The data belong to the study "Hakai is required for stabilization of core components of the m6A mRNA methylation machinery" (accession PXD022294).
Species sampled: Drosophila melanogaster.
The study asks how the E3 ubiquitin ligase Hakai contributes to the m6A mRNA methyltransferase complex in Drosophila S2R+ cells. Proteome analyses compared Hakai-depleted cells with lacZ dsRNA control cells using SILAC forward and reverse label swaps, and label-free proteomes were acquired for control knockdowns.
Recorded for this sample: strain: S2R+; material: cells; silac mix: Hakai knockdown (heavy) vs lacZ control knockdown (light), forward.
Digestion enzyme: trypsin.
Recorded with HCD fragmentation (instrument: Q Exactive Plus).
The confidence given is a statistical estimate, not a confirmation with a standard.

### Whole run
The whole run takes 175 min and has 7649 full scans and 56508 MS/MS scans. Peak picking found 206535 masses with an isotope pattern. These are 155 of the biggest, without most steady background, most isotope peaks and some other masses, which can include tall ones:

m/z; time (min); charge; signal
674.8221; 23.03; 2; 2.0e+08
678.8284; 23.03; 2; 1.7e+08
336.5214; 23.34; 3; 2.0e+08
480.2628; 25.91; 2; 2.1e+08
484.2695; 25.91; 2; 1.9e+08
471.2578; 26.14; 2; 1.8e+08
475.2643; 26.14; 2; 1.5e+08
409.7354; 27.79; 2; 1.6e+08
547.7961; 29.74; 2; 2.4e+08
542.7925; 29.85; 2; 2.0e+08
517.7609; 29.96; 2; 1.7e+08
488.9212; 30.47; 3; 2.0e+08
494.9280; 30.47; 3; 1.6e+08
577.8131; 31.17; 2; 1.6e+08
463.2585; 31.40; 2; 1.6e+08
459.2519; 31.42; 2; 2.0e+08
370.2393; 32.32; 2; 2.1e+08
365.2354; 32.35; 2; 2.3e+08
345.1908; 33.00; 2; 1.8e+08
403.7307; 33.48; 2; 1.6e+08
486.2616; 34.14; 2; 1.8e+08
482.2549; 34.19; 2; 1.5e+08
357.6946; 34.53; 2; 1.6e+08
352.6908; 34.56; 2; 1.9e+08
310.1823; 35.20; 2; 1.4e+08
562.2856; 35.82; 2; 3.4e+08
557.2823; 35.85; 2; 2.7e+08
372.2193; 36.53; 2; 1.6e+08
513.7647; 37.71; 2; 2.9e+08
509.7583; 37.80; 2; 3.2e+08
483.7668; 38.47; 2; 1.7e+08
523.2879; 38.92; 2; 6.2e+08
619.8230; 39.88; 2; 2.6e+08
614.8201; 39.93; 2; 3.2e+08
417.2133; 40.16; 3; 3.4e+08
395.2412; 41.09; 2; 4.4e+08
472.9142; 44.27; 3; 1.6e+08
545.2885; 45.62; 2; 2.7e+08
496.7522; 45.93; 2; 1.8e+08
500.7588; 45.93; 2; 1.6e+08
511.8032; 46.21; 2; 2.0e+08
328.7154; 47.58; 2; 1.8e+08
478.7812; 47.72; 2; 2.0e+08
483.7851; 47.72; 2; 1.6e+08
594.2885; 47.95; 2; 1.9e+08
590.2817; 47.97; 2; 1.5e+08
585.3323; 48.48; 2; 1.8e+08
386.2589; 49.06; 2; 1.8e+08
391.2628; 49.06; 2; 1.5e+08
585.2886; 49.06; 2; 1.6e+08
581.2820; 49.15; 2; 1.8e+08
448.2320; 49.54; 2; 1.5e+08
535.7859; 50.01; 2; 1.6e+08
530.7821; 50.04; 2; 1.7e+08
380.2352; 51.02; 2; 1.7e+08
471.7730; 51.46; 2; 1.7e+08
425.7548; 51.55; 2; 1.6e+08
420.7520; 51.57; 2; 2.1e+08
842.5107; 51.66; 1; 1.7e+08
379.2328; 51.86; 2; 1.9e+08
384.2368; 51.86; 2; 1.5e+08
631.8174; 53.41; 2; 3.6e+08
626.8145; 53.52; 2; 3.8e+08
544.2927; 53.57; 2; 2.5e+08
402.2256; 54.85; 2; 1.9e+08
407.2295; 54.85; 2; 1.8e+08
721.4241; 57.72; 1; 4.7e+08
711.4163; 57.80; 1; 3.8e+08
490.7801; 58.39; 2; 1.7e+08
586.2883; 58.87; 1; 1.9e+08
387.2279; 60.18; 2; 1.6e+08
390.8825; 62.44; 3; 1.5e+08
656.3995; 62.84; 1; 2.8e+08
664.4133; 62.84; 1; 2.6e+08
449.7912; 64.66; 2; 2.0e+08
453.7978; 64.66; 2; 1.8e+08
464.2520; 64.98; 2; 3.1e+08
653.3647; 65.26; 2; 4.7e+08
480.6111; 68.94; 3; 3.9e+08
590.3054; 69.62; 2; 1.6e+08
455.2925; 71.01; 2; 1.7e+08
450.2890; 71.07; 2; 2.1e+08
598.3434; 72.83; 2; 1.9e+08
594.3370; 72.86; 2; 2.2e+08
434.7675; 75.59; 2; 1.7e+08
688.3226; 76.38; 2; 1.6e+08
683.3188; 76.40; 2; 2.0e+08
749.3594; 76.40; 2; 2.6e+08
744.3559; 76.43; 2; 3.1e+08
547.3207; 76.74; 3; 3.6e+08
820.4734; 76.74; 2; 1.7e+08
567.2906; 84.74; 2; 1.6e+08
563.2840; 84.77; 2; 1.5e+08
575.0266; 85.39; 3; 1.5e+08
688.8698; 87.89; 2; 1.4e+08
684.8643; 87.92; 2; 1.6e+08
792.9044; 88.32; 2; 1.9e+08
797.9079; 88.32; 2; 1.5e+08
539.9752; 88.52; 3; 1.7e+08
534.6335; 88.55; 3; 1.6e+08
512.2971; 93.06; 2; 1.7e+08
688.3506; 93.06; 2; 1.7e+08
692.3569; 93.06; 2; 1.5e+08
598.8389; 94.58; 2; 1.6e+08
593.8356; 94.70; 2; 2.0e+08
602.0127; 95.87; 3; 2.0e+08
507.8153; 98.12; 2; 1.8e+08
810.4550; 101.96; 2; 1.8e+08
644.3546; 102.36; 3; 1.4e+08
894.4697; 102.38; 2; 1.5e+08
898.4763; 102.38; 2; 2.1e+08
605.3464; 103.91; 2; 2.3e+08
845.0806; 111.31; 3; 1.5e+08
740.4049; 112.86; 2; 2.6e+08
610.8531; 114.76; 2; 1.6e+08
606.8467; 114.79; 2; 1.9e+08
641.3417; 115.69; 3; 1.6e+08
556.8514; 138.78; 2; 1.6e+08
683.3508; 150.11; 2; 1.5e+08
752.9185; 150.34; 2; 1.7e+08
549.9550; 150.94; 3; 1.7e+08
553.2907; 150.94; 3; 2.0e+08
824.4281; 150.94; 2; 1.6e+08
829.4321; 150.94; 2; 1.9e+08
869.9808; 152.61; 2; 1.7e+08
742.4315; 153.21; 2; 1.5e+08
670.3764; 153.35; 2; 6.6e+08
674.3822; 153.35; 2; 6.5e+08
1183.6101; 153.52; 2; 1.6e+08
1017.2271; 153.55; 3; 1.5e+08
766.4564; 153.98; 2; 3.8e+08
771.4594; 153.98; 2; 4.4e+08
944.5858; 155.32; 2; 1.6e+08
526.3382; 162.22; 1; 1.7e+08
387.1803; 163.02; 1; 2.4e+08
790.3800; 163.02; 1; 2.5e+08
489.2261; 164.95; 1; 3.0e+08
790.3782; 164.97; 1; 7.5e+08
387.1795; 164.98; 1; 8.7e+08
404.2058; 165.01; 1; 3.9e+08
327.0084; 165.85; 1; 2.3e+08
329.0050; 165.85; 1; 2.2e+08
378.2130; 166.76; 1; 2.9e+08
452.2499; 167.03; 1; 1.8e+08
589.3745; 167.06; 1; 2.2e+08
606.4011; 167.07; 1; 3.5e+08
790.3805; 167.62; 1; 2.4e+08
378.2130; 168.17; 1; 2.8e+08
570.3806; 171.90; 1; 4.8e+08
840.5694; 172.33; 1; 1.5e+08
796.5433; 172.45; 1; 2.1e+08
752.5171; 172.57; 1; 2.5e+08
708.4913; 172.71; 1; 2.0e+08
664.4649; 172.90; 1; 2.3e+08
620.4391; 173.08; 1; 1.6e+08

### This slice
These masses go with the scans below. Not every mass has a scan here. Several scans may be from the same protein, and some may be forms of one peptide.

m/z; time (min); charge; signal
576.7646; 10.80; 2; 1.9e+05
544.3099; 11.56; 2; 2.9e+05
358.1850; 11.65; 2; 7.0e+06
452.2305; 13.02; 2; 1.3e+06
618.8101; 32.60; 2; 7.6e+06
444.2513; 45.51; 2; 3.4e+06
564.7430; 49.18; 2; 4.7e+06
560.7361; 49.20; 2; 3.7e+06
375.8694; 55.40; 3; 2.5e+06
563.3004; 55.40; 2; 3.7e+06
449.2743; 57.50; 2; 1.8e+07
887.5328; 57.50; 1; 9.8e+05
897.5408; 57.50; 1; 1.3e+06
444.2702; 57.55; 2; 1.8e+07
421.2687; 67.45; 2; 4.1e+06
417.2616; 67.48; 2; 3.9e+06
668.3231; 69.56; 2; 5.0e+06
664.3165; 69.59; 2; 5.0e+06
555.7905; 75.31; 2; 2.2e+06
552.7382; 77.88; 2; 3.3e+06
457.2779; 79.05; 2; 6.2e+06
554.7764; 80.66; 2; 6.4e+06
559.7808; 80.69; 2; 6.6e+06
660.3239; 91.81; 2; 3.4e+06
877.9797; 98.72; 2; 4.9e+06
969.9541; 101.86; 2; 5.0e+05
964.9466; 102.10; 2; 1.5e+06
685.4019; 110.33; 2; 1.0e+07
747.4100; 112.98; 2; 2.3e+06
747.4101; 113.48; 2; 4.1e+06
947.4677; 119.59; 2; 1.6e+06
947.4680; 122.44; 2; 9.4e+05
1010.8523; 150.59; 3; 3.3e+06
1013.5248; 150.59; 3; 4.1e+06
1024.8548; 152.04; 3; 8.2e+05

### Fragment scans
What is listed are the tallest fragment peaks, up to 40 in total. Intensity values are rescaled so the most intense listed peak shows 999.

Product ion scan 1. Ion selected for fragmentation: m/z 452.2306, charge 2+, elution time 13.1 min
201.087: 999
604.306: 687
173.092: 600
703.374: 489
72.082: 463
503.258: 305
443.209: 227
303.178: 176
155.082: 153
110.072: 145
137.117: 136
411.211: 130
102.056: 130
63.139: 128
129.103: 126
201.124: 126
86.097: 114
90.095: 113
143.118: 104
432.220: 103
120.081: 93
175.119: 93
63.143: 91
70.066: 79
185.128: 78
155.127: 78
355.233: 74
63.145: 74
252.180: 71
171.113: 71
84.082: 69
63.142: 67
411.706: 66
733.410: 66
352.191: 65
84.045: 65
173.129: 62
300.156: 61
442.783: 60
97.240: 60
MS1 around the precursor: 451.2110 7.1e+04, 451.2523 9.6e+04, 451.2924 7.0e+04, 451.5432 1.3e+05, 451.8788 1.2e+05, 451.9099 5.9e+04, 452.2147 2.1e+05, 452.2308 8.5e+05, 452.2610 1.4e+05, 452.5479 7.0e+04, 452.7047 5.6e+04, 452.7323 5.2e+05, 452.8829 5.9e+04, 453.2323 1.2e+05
Peptide: AEVTAEQR
How sure: 0.99
Peak assignments:
72.082  Imm-V
84.045  Imm-E-H2O
102.056  Imm-E
173.092  a2
173.129  int(VT-CO)
175.119  y1
201.087  b2
201.124  int(VT)
300.156  b3
303.178  y2
352.191  y6²⁺
432.220  y3
503.258  y4
604.306  y5
703.374  y6

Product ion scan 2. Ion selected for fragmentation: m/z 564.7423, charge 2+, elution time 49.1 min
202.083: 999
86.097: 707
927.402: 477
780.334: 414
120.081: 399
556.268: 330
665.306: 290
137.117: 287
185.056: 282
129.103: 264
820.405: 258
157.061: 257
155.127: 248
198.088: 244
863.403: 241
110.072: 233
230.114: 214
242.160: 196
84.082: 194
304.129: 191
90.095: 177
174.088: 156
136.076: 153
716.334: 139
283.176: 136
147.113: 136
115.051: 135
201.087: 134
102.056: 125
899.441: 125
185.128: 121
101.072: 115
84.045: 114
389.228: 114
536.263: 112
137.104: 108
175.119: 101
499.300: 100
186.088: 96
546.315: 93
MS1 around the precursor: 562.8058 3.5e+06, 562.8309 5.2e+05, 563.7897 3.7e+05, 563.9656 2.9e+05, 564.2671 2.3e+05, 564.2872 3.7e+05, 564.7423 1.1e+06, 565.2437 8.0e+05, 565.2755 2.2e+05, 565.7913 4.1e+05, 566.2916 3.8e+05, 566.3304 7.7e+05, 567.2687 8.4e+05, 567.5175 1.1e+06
Peptide: SNFDEM[Oxidation]FSK[Label:13C(6)15N(2)]
How sure: 0.99
Peak assignments:
84.045  Imm-E-H2O
102.056  Imm-E
120.081  Imm-F
137.117  y1-H2O
155.127  y1
174.088  a2
185.056  b2-NH3
202.083  b2
242.160  y2
389.228  y3
536.263  y4
665.306  y5
716.334  y6-CH4SO
780.334  y6
863.403  y7-CH4SO
927.402  y7

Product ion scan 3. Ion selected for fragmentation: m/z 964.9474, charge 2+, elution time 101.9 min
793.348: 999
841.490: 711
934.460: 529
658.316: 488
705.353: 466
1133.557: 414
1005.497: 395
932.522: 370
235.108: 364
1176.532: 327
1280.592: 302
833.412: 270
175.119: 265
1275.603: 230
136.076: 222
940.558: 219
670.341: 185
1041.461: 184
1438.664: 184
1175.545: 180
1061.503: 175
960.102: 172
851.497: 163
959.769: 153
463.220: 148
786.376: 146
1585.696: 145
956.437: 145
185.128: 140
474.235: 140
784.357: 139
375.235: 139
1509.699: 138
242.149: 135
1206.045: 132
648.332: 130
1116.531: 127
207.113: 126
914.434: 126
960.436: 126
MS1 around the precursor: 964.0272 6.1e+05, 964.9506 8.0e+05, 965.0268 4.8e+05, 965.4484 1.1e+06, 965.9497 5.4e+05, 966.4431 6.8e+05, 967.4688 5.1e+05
Peptide: YALDWM[Oxidation]QATQGGTDSLR
How sure: 0.99
Peak assignments:
136.076  Imm-Y
175.119  y1
207.113  a2
235.108  b2
375.235  y3
463.220  b4
648.332  y6
705.353  y7
833.412  y8
934.460  y9
956.437  p-NH3²⁺
1005.497  y10
1116.531  y11-NH3
1133.557  y11
1280.592  y12

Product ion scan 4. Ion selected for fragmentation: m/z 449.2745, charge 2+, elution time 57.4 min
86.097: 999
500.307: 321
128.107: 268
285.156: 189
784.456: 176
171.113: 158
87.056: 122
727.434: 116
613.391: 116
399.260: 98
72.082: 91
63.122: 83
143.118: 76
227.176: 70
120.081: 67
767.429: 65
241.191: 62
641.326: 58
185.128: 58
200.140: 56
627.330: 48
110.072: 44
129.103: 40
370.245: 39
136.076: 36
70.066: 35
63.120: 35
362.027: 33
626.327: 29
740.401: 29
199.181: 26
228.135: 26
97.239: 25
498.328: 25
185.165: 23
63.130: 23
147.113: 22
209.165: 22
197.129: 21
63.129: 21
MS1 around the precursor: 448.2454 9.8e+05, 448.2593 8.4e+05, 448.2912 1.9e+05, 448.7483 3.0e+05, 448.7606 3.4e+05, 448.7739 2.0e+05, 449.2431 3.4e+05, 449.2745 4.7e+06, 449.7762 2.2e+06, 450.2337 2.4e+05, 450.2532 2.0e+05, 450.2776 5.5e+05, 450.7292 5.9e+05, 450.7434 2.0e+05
Peptide: LGNLTTLR[Label:13C(6)15N(4)]
How sure: 0.99
Peak assignments:
86.097  Imm-L/I
87.056  Imm-N
143.118  a2
171.113  b2
185.128  y1
200.140  int(NL-CO)
228.135  int(NL)
285.156  b3
399.260  y3
500.307  y4
613.391  y5
727.434  y6
767.429  y7-NH3
784.456  y7

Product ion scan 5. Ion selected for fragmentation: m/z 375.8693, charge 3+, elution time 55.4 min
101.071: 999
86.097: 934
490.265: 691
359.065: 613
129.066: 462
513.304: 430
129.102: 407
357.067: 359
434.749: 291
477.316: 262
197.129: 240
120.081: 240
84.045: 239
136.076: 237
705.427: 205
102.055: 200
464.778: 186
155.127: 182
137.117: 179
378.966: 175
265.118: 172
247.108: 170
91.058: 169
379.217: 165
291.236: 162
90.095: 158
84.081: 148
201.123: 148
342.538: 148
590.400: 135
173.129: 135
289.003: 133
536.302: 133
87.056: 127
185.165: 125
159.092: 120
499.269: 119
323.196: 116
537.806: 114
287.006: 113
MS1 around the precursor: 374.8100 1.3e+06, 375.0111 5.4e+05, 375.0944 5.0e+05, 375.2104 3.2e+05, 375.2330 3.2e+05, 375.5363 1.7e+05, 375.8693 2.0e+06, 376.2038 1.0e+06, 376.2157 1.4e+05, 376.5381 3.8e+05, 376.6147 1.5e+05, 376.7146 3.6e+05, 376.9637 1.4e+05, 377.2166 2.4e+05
Peptide: GAEYDIWK[Label:13C(6)15N(2)]K[Label:13C(6)15N(2)]
How sure: 0.99
Peak assignments:
84.045  Imm-E-H2O
86.097  Imm-L/I
101.071  a2
102.055  Imm-E
129.066  b2
136.076  Imm-Y
137.117  y1-H2O
155.127  y1
159.092  Imm-W
291.236  y2
323.196  int(WK[Label:13C(6)15N(2)])
434.749  y6²⁺
477.316  y3
490.265  y7-H2O²⁺
499.269  y7²⁺
590.400  y4
705.427  y5

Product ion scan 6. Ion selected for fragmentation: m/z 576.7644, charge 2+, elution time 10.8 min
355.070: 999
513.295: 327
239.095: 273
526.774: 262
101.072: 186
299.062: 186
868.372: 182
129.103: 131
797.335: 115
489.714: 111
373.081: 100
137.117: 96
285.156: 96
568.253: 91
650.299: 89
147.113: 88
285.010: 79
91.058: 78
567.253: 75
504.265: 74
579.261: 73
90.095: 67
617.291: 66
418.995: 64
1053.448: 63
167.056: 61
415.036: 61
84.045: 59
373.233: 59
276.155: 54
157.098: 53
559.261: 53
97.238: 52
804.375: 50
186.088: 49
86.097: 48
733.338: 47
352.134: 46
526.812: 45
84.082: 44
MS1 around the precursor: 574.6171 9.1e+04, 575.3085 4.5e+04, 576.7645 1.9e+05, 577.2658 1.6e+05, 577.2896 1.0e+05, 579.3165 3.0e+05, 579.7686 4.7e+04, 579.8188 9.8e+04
Peptide: VGQAM[Oxidation]ASSEEK
How sure: 0.99
Peak assignments:
84.045  Imm-E-H2O
84.082  Imm-K-NH3
101.072  Imm-Q
129.103  a2
147.113  y1
157.098  b2
276.155  y2
285.156  b3
489.714  y9-H2O²⁺
568.253  p-NH3²⁺
579.261  y5
650.299  y6
733.338  y7-CH4SO
797.335  y7
804.375  y8-CH4SO
868.372  y8
1053.448  y10

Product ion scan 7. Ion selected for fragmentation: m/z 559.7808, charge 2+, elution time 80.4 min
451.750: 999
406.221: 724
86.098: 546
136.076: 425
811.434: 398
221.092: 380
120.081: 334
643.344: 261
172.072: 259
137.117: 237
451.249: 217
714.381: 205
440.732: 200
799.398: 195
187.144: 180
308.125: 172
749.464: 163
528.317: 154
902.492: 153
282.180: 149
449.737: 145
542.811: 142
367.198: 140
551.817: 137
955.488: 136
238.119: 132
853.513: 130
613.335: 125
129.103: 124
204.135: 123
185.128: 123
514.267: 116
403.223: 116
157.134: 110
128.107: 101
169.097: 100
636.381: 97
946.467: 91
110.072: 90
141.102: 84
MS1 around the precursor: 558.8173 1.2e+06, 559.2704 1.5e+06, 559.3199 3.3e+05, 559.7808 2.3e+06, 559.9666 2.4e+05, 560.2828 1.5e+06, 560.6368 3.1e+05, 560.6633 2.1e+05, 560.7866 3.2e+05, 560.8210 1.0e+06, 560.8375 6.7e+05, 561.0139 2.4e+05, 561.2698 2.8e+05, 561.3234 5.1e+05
Peptide: YGSPADFVPR[Label:13C(6)15N(4)]
How sure: 0.99
Peak assignments:
120.081  Imm-F
136.076  Imm-Y
141.102  int(PA-CO)
169.097  int(PA)
185.128  y1
221.092  b2
282.180  y2
308.125  b3
406.221  y7²⁺
440.732  y8-H2O²⁺
449.737  y8²⁺
528.317  y4
643.344  y5
714.381  y6
811.434  y7
955.488  y9

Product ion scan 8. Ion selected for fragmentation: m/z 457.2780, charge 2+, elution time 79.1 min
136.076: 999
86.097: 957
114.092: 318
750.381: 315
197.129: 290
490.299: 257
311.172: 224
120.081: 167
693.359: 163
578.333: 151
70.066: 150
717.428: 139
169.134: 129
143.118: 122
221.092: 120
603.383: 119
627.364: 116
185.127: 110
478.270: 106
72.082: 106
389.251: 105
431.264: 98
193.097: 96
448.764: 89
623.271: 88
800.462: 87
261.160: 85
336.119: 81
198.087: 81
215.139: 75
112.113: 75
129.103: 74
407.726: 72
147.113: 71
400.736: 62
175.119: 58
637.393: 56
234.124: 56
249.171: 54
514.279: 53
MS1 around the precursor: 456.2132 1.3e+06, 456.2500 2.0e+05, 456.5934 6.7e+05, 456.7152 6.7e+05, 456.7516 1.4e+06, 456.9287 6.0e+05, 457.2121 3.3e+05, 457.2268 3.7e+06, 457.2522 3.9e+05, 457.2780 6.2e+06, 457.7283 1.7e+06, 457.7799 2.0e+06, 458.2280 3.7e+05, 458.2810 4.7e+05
Peptide: unassigned

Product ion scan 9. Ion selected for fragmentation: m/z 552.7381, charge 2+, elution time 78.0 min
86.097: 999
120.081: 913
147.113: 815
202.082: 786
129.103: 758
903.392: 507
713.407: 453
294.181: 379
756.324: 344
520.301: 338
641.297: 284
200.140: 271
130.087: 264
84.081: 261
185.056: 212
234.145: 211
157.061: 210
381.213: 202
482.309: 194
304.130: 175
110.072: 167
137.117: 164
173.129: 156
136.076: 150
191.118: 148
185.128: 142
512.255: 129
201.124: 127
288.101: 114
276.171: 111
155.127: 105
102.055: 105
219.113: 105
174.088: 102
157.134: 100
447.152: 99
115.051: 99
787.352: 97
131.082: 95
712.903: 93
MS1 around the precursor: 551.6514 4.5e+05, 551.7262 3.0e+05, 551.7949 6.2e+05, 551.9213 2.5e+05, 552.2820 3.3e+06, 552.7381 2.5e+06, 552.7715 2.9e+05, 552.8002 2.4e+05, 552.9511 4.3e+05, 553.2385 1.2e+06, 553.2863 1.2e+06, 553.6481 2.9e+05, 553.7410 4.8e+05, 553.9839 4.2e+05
Relative to scan 2, this peptide measures about 24.01 Da lighter. Recurring here: that scan's b2. Shifted by that mass: that scan's y4 to 512.255, y5 to 641.297, y6 to 756.324, y7 to 903.392.
Peptide: SNFDEMFSK
How sure: 0.99
Peak assignments:
84.081  Imm-K-NH3
102.055  Imm-E
120.081  Imm-F
129.103  y1-H2O
130.087  y1-NH3
147.113  y1
174.088  a2
185.056  b2-NH3
202.082  b2
234.145  y2
381.213  y3
447.152  b4-NH3
512.255  y4
641.297  y5
756.324  y6
903.392  y7

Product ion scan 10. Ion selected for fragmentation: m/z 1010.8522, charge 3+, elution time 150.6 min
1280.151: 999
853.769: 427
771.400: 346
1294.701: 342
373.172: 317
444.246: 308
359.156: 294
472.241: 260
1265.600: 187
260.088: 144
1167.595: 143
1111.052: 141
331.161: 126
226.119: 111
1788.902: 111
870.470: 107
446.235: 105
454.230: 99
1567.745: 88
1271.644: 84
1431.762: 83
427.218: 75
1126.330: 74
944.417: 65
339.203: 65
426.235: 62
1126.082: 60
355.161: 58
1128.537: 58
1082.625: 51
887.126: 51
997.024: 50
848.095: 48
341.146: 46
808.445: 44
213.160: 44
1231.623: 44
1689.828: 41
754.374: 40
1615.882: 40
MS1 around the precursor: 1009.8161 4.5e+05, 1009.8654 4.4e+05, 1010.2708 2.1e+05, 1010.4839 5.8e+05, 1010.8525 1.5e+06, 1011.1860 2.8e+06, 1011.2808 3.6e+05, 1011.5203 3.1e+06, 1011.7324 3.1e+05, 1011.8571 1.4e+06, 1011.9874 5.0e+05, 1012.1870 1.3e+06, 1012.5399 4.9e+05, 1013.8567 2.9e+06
Peptide: LSGDVPQLC[Nethylmaleimide]YVDALHPDLVVPLDNNAK
How sure: 0.99
Peak assignments:
213.160  int(LV)
226.119  int(PQ)
260.088  int(SGD)
339.203  int(PQL)
355.161  b4-H2O
359.156  int(SGDV)
373.172  b4
444.246  a5
446.235  y4
454.230  b5-H2O
472.241  b5
754.374  y7-NH3
771.400  y7
808.445  y15²⁺
870.470  y8
997.024  y18²⁺
1082.625  y10
1111.052  y19²⁺
1167.595  y20²⁺
1231.623  y21²⁺
1271.644  y22-NH3²⁺
1280.151  y22²⁺
1294.701  y12
1431.762  y13
1615.882  y15

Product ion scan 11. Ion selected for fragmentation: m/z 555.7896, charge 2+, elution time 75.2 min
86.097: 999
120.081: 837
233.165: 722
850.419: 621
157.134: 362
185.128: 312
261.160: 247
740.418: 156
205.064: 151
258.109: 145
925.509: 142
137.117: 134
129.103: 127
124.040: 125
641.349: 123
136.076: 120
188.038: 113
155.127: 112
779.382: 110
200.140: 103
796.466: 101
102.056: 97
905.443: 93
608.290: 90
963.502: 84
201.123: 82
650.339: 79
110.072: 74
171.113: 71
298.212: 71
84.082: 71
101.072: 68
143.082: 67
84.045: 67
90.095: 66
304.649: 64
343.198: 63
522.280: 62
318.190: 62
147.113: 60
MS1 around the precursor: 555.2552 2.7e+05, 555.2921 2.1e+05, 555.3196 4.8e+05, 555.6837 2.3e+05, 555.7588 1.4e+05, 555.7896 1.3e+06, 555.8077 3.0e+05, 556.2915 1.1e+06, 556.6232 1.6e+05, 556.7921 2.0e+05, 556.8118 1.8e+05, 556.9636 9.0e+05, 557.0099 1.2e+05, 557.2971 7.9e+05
Peptide: FLAEQGFYK[Label:13C(6)15N(2)]
How sure: 0.99
Peak assignments:
84.045  Imm-E-H2O
86.097  Imm-L/I
101.072  Imm-Q
102.056  Imm-E
120.081  Imm-F
136.076  Imm-Y
137.117  y1-H2O
155.127  y1
157.134  int(LA-CO)
185.128  int(LA)
233.165  a2
258.109  int(EQ)
261.160  b2
318.190  y2
522.280  y4
650.339  y5
779.382  y6
850.419  y7
963.502  y8

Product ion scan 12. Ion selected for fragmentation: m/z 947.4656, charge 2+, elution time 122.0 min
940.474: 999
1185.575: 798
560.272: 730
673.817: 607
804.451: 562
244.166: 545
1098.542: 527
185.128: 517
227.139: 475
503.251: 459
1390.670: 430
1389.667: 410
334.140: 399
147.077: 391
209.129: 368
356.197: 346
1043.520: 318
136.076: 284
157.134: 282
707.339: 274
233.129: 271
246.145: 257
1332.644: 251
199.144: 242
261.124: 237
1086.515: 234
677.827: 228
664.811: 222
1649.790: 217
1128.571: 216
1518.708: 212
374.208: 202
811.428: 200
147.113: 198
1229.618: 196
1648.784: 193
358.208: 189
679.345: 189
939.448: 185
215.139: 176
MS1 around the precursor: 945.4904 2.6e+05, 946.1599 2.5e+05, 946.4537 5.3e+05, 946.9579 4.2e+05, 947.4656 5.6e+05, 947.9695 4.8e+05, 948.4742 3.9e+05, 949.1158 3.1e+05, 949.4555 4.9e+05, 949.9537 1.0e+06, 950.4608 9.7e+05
Peptide: TLDFYSVQEHDTVLVQ
How sure: 0.90
Peak assignments:
136.076  Imm-Y
147.077  y1
215.139  b2
246.145  y2
811.428  y7
940.474  y8
1648.784  b14
1649.790  b14+i

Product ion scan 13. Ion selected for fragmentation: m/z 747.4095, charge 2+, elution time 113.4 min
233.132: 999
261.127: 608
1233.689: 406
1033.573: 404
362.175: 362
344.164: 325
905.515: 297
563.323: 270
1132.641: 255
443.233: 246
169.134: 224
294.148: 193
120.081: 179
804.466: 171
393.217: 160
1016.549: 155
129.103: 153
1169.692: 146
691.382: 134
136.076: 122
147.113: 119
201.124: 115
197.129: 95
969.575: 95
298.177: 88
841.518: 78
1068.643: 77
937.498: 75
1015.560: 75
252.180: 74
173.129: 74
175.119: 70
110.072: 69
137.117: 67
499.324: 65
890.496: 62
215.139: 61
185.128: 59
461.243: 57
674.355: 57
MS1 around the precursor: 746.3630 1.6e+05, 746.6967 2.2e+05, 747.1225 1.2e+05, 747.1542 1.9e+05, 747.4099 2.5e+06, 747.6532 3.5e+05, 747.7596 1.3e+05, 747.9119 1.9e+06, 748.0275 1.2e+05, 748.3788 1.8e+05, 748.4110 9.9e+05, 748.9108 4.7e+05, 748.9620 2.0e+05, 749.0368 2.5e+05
Peptide: M[Oxidation]ITVQTLQGLVM[Oxidation]K
How sure: 0.99
Peak assignments:
129.103  y1-H2O
147.113  y1
173.129  int(TV-CO)
197.129  b2-CH4SO
201.124  int(TV)
215.139  int(IT)
233.132  a2
261.127  b2
294.148  y2
298.177  b3-CH4SO
344.164  b3-H2O
362.175  b3
393.217  y3
443.233  b4-H2O
461.243  b4
499.324  y5-CH4SO
563.323  y5
674.355  y6-NH3
691.382  y6
804.466  y7
841.518  y8-CH4SO
905.515  y8
969.575  y9-CH4SO
1015.560  y9-H2O
1016.549  y9-NH3
1033.573  y9
1068.643  y10-CH4SO
1132.641  y10
1169.692  y11-CH4SO
1233.689  y11

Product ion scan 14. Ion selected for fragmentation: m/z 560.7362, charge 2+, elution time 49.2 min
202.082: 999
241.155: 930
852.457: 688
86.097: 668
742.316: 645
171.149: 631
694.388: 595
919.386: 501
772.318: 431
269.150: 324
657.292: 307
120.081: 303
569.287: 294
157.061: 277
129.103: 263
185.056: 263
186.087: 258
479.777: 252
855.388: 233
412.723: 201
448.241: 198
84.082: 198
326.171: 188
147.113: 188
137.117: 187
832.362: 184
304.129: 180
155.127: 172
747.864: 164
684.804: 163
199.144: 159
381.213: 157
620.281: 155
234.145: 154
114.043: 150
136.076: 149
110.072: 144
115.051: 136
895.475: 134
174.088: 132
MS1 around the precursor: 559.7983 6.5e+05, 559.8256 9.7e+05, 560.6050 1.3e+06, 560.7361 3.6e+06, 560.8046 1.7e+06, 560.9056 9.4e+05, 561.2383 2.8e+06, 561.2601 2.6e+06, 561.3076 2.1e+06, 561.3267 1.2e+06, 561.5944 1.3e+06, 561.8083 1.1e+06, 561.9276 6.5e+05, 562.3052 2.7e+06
Against scan 2, this peptide measures about 8.01 Da lighter. Recurring here: that scan's b2. Shifted by that mass: scan 2's y1 to 147.113, y2 to 234.145, y3 to 381.213, y5 to 657.292, y6 to 772.318.
Peptide: SNFDEM[Oxidation]FSK
How sure: 0.99
Peak assignments:
84.082  Imm-K-NH3
120.081  Imm-F
129.103  y1-H2O
147.113  y1
174.088  a2
185.056  b2-NH3
202.082  b2
234.145  y2
381.213  y3
657.292  y5
772.318  y6
855.388  y7-CH4SO
919.386  y7

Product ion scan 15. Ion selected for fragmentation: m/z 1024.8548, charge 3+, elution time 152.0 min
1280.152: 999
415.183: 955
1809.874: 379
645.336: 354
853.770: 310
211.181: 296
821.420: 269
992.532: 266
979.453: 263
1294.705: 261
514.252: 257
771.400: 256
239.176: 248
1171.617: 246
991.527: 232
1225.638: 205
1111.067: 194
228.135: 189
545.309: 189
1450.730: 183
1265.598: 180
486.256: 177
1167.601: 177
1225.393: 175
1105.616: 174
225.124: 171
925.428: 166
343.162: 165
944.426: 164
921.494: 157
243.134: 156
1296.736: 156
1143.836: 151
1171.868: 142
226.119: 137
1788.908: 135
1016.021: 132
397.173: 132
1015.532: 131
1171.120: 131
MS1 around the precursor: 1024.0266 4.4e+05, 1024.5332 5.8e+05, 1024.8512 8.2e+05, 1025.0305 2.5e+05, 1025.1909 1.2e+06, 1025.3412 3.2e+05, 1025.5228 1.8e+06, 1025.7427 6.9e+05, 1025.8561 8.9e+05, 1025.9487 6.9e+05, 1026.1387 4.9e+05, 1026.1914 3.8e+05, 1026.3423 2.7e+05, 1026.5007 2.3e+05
Peptide: [Acetyl]-LSGDVPQLC[Nethylmaleimide]YVDALHPDLVVPLDNNAK
How sure: 0.35
Peak assignments:
225.124  b2-H2O
243.134  b2
343.162  int(LDN)
397.173  b4-H2O
415.183  b4
486.256  a5
514.252  b5
771.400  y7
1167.601  y20²⁺
1280.152  y22²⁺
1294.705  y12

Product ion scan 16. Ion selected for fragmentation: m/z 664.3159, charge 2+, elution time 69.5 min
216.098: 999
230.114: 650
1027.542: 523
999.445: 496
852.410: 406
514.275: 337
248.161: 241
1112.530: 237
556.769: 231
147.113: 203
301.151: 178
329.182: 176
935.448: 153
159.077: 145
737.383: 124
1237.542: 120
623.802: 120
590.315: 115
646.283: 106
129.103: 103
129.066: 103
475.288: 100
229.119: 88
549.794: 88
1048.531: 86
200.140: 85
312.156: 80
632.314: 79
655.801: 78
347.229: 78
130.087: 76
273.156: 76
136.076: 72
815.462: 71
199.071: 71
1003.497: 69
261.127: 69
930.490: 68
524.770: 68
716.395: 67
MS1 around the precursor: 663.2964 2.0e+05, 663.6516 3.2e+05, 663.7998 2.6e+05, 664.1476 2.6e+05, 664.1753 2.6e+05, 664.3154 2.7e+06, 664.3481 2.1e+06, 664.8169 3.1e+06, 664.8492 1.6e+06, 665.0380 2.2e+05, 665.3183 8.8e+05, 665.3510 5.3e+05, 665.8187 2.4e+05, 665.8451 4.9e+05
Peptide: TNIM[Oxidation]DFDQVTK
How sure: 0.99
Peak assignments:
129.103  y1-H2O
130.087  y1-NH3
147.113  y1
199.071  b2-NH3
216.098  b2
248.161  y2
261.127  int(IM[Oxidation])
312.156  b3-NH3
329.182  b3
347.229  y3
475.288  y4
524.770  y9-CH4SO²⁺
556.769  y9²⁺
590.315  y5
632.314  p-CH4SO²⁺
655.801  p-NH3²⁺
737.383  y6
852.410  y7
935.448  y8-CH4SO
999.445  y8
1048.531  y9-CH4SO
1112.530  y9
Looks chimeric with: TGAAPDVDINNIK (2+), giving b2 159.077, b3 230.114, b4 301.151, y6 716.395, y7 815.462, y8 930.490, y9 1027.542

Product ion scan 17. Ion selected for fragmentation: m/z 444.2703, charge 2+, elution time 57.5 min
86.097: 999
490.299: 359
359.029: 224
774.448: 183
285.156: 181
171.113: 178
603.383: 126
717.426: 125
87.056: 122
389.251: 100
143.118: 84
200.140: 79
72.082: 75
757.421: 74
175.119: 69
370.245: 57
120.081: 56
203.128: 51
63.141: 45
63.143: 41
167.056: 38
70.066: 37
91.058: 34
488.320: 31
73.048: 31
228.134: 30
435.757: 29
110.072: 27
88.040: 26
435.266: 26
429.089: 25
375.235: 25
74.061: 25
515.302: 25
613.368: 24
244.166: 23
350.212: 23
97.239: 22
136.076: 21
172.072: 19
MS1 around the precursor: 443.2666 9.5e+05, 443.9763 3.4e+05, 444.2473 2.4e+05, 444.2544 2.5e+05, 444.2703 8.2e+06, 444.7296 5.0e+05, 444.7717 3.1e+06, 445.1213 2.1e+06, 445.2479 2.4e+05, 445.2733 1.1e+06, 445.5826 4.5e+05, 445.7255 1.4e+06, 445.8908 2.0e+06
Compared with scan 4, this peptide measures about 10.01 Da lighter. Shared peaks include scan 4's b2 and b3. Moved by the same mass: scan 4's y1 to 175.119, y3 to 389.251, y4 to 490.299, y5 to 603.383, y6 to 717.426.
Peptide: LGNLTTLR
How sure: 0.99
Peak assignments:
74.061  Imm-T
86.097  Imm-L/I
87.056  Imm-N
143.118  a2
171.113  b2
172.072  int(GN)
175.119  y1
200.140  int(NL-CO)
228.134  int(NL)
285.156  b3
350.212  y6-H2O²⁺
389.251  y3
435.266  p-H2O²⁺
435.757  p-NH3²⁺
490.299  y4
603.383  y5
717.426  y6
757.421  y7-NH3
774.448  y7

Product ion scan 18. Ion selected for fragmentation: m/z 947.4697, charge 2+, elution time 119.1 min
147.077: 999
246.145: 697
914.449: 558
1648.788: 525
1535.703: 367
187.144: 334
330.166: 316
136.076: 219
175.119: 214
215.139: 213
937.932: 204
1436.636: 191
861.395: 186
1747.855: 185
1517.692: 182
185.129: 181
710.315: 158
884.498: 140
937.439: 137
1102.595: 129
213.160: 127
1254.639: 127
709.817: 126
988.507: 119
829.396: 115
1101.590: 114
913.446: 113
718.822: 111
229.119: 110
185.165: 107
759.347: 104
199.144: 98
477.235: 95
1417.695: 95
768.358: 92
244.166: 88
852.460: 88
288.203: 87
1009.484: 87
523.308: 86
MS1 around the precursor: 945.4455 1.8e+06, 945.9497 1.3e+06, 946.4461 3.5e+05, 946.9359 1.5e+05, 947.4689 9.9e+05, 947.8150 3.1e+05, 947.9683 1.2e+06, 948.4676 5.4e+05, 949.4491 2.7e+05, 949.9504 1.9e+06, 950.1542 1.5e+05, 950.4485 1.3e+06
Same precursor as scan 12, but 3 min earlier. The peaks in common include that scan's b2, b14, y1 and y2.
Peptide: TLDFYSVQEHDTVLVQ
How sure: 0.99
Peak assignments:
136.076  Imm-Y
147.077  y1
185.165  int(VL-CO)
187.144  a2
213.160  int(VL)
215.139  b2
229.119  y2-NH3
246.145  y2
330.166  b3
477.235  b4
709.817  b12-H2O²⁺
710.315  b12-NH3²⁺
718.822  b12²⁺
759.347  b13-H2O²⁺
768.358  b13²⁺
937.439  b8-NH3
1254.639  y11
1417.695  y12
1436.636  b12
1517.692  b13-H2O
1535.703  b13
1648.788  b14
1747.855  b15

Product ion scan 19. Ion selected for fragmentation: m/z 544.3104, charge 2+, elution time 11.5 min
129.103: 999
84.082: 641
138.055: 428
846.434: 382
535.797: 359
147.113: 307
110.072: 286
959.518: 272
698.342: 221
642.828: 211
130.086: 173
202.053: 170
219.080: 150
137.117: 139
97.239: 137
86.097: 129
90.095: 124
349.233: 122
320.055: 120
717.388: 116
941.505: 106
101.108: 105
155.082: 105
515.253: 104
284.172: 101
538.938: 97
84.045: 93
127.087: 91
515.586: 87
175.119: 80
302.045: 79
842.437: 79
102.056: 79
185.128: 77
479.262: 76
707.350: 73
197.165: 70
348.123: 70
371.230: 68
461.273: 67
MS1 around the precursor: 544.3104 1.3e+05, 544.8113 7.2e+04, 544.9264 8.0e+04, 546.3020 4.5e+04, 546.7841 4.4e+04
Peptide: KLEQQTGGVK
How sure: 0.99
Peak assignments:
84.045  Imm-E-H2O
84.082  Imm-K-NH3
86.097  Imm-L/I
101.108  a1
102.056  Imm-E
129.103  y1-H2O
130.086  y1-NH3
147.113  y1
371.230  b3
461.273  y5
535.797  p-NH3²⁺
717.388  y7
842.437  b8
846.434  y8
941.505  b9
959.518  y9

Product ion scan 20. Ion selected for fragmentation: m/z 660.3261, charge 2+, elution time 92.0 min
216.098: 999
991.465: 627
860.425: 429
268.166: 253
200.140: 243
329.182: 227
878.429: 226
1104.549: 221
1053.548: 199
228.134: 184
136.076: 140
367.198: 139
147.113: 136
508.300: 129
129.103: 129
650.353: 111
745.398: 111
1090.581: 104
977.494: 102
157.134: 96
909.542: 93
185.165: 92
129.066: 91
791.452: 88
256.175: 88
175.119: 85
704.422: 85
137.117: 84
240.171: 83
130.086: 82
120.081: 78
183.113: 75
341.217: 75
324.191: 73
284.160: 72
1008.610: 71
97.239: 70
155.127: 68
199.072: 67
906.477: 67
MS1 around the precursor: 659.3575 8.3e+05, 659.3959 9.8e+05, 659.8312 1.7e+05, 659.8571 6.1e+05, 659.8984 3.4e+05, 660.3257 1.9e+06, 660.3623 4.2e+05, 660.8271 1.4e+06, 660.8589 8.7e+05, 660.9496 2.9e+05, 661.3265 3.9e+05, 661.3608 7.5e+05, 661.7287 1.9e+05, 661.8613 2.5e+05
Against scan 16, this peptide measures about 7.98 Da lighter. Shared peaks include scan 16's b2 and b3. Moved by the same mass: scan 16's y8 to 991.465, y9 to 1104.549.
Peptide: TNIMDFDQVTK[Label:13C(6)15N(2)]
How sure: 0.99
Peak assignments:
120.081  Imm-F
137.117  y1-H2O
155.127  y1
199.072  b2-NH3
200.140  int(NI-CO)
216.098  b2
228.134  int(NI)
256.175  y2
329.182  b3
745.398  y6
860.425  y7
991.465  y8
1104.549  y9

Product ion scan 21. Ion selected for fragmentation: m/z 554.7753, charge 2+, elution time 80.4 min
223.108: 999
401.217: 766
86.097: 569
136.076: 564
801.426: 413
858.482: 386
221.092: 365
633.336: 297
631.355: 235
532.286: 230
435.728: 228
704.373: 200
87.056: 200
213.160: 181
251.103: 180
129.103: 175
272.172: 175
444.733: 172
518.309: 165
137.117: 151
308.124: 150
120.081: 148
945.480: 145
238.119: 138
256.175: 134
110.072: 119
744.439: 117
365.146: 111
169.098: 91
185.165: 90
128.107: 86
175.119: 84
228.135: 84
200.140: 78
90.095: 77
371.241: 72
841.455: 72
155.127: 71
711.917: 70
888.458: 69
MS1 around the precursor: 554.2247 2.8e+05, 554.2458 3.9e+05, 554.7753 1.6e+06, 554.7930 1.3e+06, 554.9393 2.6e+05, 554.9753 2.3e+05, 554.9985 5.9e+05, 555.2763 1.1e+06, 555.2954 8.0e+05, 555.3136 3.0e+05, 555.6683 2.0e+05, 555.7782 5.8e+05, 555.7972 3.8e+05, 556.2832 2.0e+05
Against scan 7, this peptide measures about 10.01 Da lighter. Shared peaks include that scan's b2 and b3. Moved by the same mass: scan 7's y1 to 175.119, y2 to 272.172, y4 to 518.309, y5 to 633.336, y6 to 704.373.
Peptide: YGSPADFVPR
How sure: 0.99
Peak assignments:
120.081  Imm-F
136.076  Imm-Y
169.098  int(PA)
175.119  y1
221.092  b2
272.172  y2
308.124  b3
371.241  y3
401.217  y7²⁺
435.728  y8-H2O²⁺
444.733  y8²⁺
518.309  y4
633.336  y5
704.373  y6
801.426  y7
888.458  y8
945.480  y9

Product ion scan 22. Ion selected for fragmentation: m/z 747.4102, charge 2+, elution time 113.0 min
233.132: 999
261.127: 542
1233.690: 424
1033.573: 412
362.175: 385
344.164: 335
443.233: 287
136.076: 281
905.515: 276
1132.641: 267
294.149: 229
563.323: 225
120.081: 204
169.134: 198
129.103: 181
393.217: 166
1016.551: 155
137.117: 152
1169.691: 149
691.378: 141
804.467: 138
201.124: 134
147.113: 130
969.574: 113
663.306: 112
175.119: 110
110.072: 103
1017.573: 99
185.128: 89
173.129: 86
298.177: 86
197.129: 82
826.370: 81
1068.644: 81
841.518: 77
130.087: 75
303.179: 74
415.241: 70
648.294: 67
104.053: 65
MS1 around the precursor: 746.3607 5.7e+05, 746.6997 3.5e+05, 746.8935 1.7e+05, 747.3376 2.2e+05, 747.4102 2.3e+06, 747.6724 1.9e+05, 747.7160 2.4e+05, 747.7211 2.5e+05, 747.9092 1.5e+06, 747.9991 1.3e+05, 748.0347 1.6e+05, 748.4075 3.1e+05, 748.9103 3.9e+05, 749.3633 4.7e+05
Same precursor as scan 13 and at about the same time. Shared peaks include scan 13's y3, y5, y6, y7, y8, y9, y10 and y11.
Peptide: M[Oxidation]ITVQTLQGLVM[Oxidation]K
How sure: 0.99
Peak assignments:
104.053  Imm-M
129.103  y1-H2O
130.087  y1-NH3
147.113  y1
173.129  int(TV-CO)
197.129  b2-CH4SO
201.124  int(TV)
233.132  a2
261.127  b2
294.149  y2
298.177  b3-CH4SO
344.164  b3-H2O
362.175  b3
393.217  y3
443.233  b4-H2O
563.323  y5
691.378  y6
804.467  y7
841.518  y8-CH4SO
905.515  y8
969.574  y9-CH4SO
1016.551  y9-NH3
1033.573  y9
1068.644  y10-CH4SO
1132.641  y10
1169.691  y11-CH4SO
1233.690  y11

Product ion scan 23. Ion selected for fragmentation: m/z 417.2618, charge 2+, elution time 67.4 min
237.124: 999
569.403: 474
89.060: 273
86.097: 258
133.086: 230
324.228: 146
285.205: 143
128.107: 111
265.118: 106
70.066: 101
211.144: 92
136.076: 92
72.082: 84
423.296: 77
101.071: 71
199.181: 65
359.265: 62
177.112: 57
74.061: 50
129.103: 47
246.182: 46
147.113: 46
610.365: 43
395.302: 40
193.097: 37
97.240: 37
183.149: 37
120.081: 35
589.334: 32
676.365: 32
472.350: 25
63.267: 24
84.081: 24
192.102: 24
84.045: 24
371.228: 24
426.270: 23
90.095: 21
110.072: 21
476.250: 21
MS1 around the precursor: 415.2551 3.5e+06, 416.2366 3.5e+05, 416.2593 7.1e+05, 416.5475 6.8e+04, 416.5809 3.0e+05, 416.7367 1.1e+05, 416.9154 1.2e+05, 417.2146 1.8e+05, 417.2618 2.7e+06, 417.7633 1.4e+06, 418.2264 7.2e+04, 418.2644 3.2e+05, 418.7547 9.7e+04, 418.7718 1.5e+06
Peptide: TYPLLVK
How sure: 0.98
Peak assignments:
70.066  Imm-P
72.082  Imm-V
74.061  a1
84.081  Imm-K-NH3
86.097  Imm-L/I
129.103  y1-H2O
136.076  Imm-Y
147.113  y1
183.149  int(PL-CO)
211.144  int(PL)
237.124  a2
246.182  y2
265.118  b2
285.205  y5²⁺
324.228  int(PLL)
359.265  y3
423.296  int(PLLV)
472.350  y4
569.403  y5

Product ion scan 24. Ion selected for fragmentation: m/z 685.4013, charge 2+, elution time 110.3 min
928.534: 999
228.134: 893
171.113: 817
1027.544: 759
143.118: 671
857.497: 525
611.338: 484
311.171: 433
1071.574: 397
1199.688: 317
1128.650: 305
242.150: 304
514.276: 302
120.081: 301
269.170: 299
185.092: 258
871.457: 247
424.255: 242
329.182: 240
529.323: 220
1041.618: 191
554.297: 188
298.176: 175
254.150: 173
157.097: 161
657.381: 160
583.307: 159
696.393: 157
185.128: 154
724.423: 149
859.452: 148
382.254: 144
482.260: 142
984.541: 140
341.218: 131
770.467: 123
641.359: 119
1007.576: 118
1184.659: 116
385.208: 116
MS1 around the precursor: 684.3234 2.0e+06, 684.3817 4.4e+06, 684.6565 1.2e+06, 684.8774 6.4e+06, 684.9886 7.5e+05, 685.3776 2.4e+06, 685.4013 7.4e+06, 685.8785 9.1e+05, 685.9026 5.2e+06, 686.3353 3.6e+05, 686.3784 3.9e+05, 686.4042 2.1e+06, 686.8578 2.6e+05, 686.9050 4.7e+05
Peptide: AVASIASLQFINK[Label:13C(6)15N(2)]
How sure: 0.99
Peak assignments:
120.081  Imm-F
143.118  a2
171.113  b2
185.128  int(IA)
228.134  int(IN)
242.150  b3
269.170  y2
311.171  b4-H2O
329.182  b4
382.254  y3
424.255  b5-H2O
529.323  y4
657.381  y5
770.467  y6
857.497  y7
928.534  y8
1041.618  y9
1128.650  y10
1199.688  y11

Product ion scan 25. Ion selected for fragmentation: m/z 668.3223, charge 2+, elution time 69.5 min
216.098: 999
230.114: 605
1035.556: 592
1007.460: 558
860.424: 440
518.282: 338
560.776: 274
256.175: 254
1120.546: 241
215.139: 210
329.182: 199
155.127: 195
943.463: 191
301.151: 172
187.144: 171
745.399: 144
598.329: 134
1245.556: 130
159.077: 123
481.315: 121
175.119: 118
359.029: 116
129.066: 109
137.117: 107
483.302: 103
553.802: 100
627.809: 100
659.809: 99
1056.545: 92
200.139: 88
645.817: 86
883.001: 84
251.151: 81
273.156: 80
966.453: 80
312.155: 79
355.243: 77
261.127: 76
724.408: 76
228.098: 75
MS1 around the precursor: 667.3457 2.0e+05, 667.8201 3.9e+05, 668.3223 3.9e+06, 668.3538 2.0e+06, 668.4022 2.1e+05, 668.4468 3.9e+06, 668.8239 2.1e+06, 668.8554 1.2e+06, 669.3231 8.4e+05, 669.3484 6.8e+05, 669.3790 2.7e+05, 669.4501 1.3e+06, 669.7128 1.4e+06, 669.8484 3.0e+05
Relative to scan 16, the neutral mass is about 8.01 Da heavier. Recurring here: that scan's b2 and b3. Shifted by that mass: scan 16's y1 to 155.127, y2 to 256.175, y3 to 355.243, y4 to 483.302, y5 to 598.329.
Peptide: TNIM[Oxidation]DFDQVTK[Label:13C(6)15N(2)]
How sure: 0.99
Peak assignments:
137.117  y1-H2O
155.127  y1
216.098  b2
256.175  y2
261.127  int(IM[Oxidation])
312.155  b3-NH3
329.182  b3
355.243  y3
483.302  y4
560.776  y9²⁺
598.329  y5
659.809  p-NH3²⁺
745.399  y6
860.424  y7
943.463  y8-CH4SO
1007.460  y8
1056.545  y9-CH4SO
1120.546  y9

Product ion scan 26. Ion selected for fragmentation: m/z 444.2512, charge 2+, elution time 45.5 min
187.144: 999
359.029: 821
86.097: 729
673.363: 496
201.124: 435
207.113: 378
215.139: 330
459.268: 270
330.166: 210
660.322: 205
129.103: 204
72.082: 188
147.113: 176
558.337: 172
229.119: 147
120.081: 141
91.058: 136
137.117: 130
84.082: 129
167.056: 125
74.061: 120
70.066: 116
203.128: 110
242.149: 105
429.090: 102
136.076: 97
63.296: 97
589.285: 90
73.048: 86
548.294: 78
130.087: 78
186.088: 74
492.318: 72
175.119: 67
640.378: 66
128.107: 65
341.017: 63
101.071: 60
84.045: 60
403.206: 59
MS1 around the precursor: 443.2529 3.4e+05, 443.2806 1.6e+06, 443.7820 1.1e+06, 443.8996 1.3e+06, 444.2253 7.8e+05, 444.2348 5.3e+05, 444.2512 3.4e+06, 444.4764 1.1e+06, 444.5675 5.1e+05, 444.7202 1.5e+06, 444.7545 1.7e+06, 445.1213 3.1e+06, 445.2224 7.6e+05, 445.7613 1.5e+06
Peptide: TLDVGGVAR
How sure: 0.98
Peak assignments:
72.082  Imm-V
74.061  a1
86.097  Imm-L/I
175.119  y1
187.144  a2
201.124  int(LD-CO)
215.139  b2
229.119  int(LD)
330.166  b3
459.268  y5
558.337  y6
673.363  y7

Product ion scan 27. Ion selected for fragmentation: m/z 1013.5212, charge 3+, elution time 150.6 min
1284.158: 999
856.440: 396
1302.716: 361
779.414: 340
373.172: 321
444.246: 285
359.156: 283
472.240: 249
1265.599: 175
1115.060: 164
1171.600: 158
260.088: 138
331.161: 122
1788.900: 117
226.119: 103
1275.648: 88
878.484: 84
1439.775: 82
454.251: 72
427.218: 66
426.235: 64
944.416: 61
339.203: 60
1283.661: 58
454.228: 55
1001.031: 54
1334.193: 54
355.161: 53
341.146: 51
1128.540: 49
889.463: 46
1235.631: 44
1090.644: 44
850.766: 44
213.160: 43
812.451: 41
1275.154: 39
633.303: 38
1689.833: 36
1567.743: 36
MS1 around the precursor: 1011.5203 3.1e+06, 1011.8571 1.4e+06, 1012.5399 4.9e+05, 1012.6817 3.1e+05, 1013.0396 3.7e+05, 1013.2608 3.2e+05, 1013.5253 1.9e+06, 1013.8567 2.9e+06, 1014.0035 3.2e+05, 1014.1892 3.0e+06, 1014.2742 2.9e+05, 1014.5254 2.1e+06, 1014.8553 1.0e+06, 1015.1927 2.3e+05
Against scan 10, this peptide measures about 8.01 Da heavier. Shared peaks include that scan's b4 and b5. Moved by the same mass: scan 10's y4 to 454.251, y7 to 779.414, y8 to 878.484, y10 to 1090.644, y12 to 1302.716.
Peptide: LSGDVPQLC[Nethylmaleimide]YVDALHPDLVVPLDNNAK[Label:13C(6)15N(2)]
How sure: 0.99
Peak assignments:
213.160  int(LV)
226.119  int(PQ)
260.088  int(SGD)
339.203  int(PQL)
355.161  b4-H2O
359.156  int(SGDV)
373.172  b4
444.246  a5
454.228  b5-H2O
454.251  y4
472.240  b5
779.414  y7
812.451  y15²⁺
878.484  y8
1001.031  y18²⁺
1090.644  y10
1115.060  y19²⁺
1171.600  y20²⁺
1235.631  b22²⁺
1275.154  y22-H2O²⁺
1275.648  y22-NH3²⁺
1284.158  y22²⁺
1302.716  y12
1439.775  y13

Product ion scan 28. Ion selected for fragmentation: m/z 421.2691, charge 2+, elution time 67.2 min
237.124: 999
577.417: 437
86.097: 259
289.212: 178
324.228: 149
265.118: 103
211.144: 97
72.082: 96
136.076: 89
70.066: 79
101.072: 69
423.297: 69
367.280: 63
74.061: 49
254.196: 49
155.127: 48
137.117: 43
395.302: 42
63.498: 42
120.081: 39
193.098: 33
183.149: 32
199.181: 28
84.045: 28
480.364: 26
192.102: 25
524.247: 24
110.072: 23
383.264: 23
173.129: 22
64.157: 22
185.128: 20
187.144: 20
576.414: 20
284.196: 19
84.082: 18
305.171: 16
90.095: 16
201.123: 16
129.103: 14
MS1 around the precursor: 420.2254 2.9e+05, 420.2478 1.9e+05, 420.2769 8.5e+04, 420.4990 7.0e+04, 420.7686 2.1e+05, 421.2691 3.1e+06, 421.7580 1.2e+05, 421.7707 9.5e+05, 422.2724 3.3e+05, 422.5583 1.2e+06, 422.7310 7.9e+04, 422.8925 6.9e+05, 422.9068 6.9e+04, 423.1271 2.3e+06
Against scan 23, the neutral mass is about 8.01 Da heavier. The peaks in common include that scan's b2. Shifted by that mass: scan 23's y1 to 155.127, y2 to 254.196, y3 to 367.280, y4 to 480.364, y5 to 577.417.
Peptide: TYPLLVK[Label:13C(6)15N(2)]
How sure: 0.99
Peak assignments:
70.066  Imm-P
72.082  Imm-V
74.061  a1
86.097  Imm-L/I
136.076  Imm-Y
137.117  y1-H2O
155.127  y1
183.149  int(PL-CO)
211.144  int(PL)
237.124  a2
254.196  y2
265.118  b2
289.212  y5²⁺
324.228  int(PLL)
367.280  y3
423.297  int(PLLV)
480.364  y4
577.417  y5

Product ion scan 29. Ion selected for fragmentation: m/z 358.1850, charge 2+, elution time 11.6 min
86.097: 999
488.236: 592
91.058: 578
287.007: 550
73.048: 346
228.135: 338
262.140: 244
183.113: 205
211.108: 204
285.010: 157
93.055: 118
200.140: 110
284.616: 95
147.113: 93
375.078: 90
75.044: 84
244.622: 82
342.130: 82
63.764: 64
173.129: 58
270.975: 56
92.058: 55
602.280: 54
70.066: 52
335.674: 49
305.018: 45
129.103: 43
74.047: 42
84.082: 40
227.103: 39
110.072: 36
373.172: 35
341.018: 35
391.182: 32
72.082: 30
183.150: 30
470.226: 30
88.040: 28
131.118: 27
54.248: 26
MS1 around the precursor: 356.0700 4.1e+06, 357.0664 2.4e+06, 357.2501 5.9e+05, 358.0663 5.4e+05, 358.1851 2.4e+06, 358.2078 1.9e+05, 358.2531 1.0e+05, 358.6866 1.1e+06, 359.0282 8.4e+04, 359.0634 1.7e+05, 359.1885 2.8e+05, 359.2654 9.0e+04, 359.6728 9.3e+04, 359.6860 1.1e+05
Peptide: no peptide assigned

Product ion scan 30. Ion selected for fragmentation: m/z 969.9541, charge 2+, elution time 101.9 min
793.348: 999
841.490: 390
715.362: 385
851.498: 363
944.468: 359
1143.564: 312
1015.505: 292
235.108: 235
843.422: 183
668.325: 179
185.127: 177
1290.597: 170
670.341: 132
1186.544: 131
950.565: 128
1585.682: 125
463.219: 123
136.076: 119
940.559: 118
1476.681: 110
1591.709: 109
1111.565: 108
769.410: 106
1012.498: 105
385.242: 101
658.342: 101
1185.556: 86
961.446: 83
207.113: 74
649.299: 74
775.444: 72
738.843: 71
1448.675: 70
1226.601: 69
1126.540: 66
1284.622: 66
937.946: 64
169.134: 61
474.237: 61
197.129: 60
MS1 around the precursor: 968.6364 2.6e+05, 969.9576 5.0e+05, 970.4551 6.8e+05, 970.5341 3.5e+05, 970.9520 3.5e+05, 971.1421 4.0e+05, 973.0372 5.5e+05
Against scan 3, this peptide measures about 10.01 Da heavier. The peaks in common include that scan's b2 and b4. Shifted by that mass: that scan's y1 to 185.127, y3 to 385.242, y6 to 658.342, y7 to 715.362, y8 to 843.422.
Peptide: YALDWM[Oxidation]QATQGGTDSLR[Label:13C(6)15N(4)]
How sure: 0.99
Peak assignments:
136.076  Imm-Y
185.127  y1
207.113  a2
235.108  b2
385.242  y3
463.219  b4
649.299  b5
658.342  y6
715.362  y7
738.843  y13²⁺
843.422  y8
937.946  p-CH4SO²⁺
944.468  y9
1015.505  y10
1126.540  y11-NH3
1143.564  y11
1226.601  y12-CH4SO
1290.597  y12
1476.681  y13
1591.709  y14

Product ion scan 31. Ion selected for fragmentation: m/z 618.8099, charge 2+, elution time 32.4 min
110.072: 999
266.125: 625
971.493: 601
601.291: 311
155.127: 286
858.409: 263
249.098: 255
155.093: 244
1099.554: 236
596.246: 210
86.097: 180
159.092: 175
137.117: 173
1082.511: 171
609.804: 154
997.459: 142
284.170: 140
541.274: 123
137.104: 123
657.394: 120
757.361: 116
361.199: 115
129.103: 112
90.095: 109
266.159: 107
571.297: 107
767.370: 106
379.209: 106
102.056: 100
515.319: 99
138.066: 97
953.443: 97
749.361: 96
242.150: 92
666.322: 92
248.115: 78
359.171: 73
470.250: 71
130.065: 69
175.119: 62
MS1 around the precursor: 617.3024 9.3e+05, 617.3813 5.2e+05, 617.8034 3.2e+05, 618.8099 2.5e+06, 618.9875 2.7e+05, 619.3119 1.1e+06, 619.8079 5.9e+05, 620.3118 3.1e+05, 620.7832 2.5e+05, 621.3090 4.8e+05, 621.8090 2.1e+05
Peptide: HQLTGETWEK[Label:13C(6)15N(2)]
How sure: 0.99
Peak assignments:
86.097  Imm-L/I
102.056  Imm-E
110.072  Imm-H
137.117  y1-H2O
155.127  y1
159.092  Imm-W
242.150  int(QL)
248.115  b2-H2O
249.098  b2-NH3
266.125  b2
266.159  y2-H2O
284.170  y2
361.199  b3-H2O
379.209  b3
470.250  y3
541.274  y9-H2O²⁺
571.297  y4
609.804  p-H2O²⁺
666.322  b6
749.361  b7-H2O
757.361  y6
767.370  b7
858.409  y7
953.443  b8
971.493  y8
1099.554  y9

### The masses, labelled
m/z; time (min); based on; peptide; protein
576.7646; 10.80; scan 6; VGQAM[Oxidation]ASSEEK; Dolichyl-diphosphooligosaccharide--protein glycosyltransferase subunit STT3A (B3DN57)
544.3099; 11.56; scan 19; KLEQQTGGVK; Dolichyl-diphosphooligosaccharide--protein glycosyltransferase subunit STT3A (B3DN57)
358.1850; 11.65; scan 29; unknown; -
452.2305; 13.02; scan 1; AEVTAEQR; Tbce
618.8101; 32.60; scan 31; HQLTGETWEK[Label:13C(6)15N(2)]; Tbce
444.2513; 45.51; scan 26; TLDVGGVAR; Dolichyl-diphosphooligosaccharide--protein glycosyltransferase subunit STT3A (B3DN57)
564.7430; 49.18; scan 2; SNFDEM[Oxidation]FSK[Label:13C(6)15N(2)]; Tbce
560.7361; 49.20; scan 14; SNFDEM[Oxidation]FSK; Tbce
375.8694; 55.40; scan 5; GAEYDIWK[Label:13C(6)15N(2)]K[Label:13C(6)15N(2)]; Tbce
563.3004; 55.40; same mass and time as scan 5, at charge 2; GAEYDIWK[Label:13C(6)15N(2)]K[Label:13C(6)15N(2)]; Tbce
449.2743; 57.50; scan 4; LGNLTTLR[Label:13C(6)15N(4)]; Tbce
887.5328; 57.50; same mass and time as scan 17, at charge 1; LGNLTTLR; Tbce
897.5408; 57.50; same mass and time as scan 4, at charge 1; LGNLTTLR[Label:13C(6)15N(4)]; Tbce
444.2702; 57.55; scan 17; LGNLTTLR; Tbce
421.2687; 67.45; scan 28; TYPLLVK[Label:13C(6)15N(2)]; Tbce
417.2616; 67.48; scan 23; TYPLLVK; Tbce
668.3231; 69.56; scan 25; TNIM[Oxidation]DFDQVTK[Label:13C(6)15N(2)]; Tbce
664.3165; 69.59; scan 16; TNIM[Oxidation]DFDQVTK; Tbce
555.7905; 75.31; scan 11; FLAEQGFYK[Label:13C(6)15N(2)]; Dolichyl-diphosphooligosaccharide--protein glycosyltransferase subunit STT3A (B3DN57)
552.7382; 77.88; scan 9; SNFDEMFSK; Tbce
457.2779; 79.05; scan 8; unknown; -
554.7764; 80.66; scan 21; YGSPADFVPR; Tbce
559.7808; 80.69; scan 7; YGSPADFVPR[Label:13C(6)15N(4)]; Tbce
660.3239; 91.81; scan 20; TNIMDFDQVTK[Label:13C(6)15N(2)]; Tbce
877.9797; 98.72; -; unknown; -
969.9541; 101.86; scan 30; YALDWM[Oxidation]QATQGGTDSLR[Label:13C(6)15N(4)]; Tbce
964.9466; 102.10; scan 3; YALDWM[Oxidation]QATQGGTDSLR; Tbce
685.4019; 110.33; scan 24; AVASIASLQFINK[Label:13C(6)15N(2)]; Tbce
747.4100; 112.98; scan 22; M[Oxidation]ITVQTLQGLVM[Oxidation]K; Tbce
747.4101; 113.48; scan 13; M[Oxidation]ITVQTLQGLVM[Oxidation]K; Tbce
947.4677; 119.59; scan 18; TLDFYSVQEHDTVLVQ; Tbce
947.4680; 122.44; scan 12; TLDFYSVQEHDTVLVQ; Tbce
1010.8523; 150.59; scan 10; LSGDVPQLC[Nethylmaleimide]YVDALHPDLVVPLDNNAK; Tbce
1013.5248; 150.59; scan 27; LSGDVPQLC[Nethylmaleimide]YVDALHPDLVVPLDNNAK[Label:13C(6)15N(2)]; Tbce
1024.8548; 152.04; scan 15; [Acetyl]-LSGDVPQLC[Nethylmaleimide]YVDALHPDLVVPLDNNAK (only a guess); Tbce, if the peptide is right

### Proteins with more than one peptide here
- Scans 1, 2, 3, 4, 5, 7, 9, 10, 12, 13, 14, 16, 17, 18, 20, 21, 22, 23, 24, 25, 27, 28, 30 and 31: 13 peptides of Tubulin-specific chaperone E (Tbce, A1Z6J5). These scans cover residues 271-289, 355-384, 386-411, 419-425, 427-436, 451-460, 465-477 and 481-523 of its 523 residues. Scan 15 may belong here too.
- Scans 6, 11, 19 and 26: 4 peptides of Dolichyl-diphosphooligosaccharide--protein glycosyltransferase subunit STT3A (CG1518-RA, B3DN57). These scans cover residues 10-18, 71-79, 463-472 and 574-584 of its 721 residues.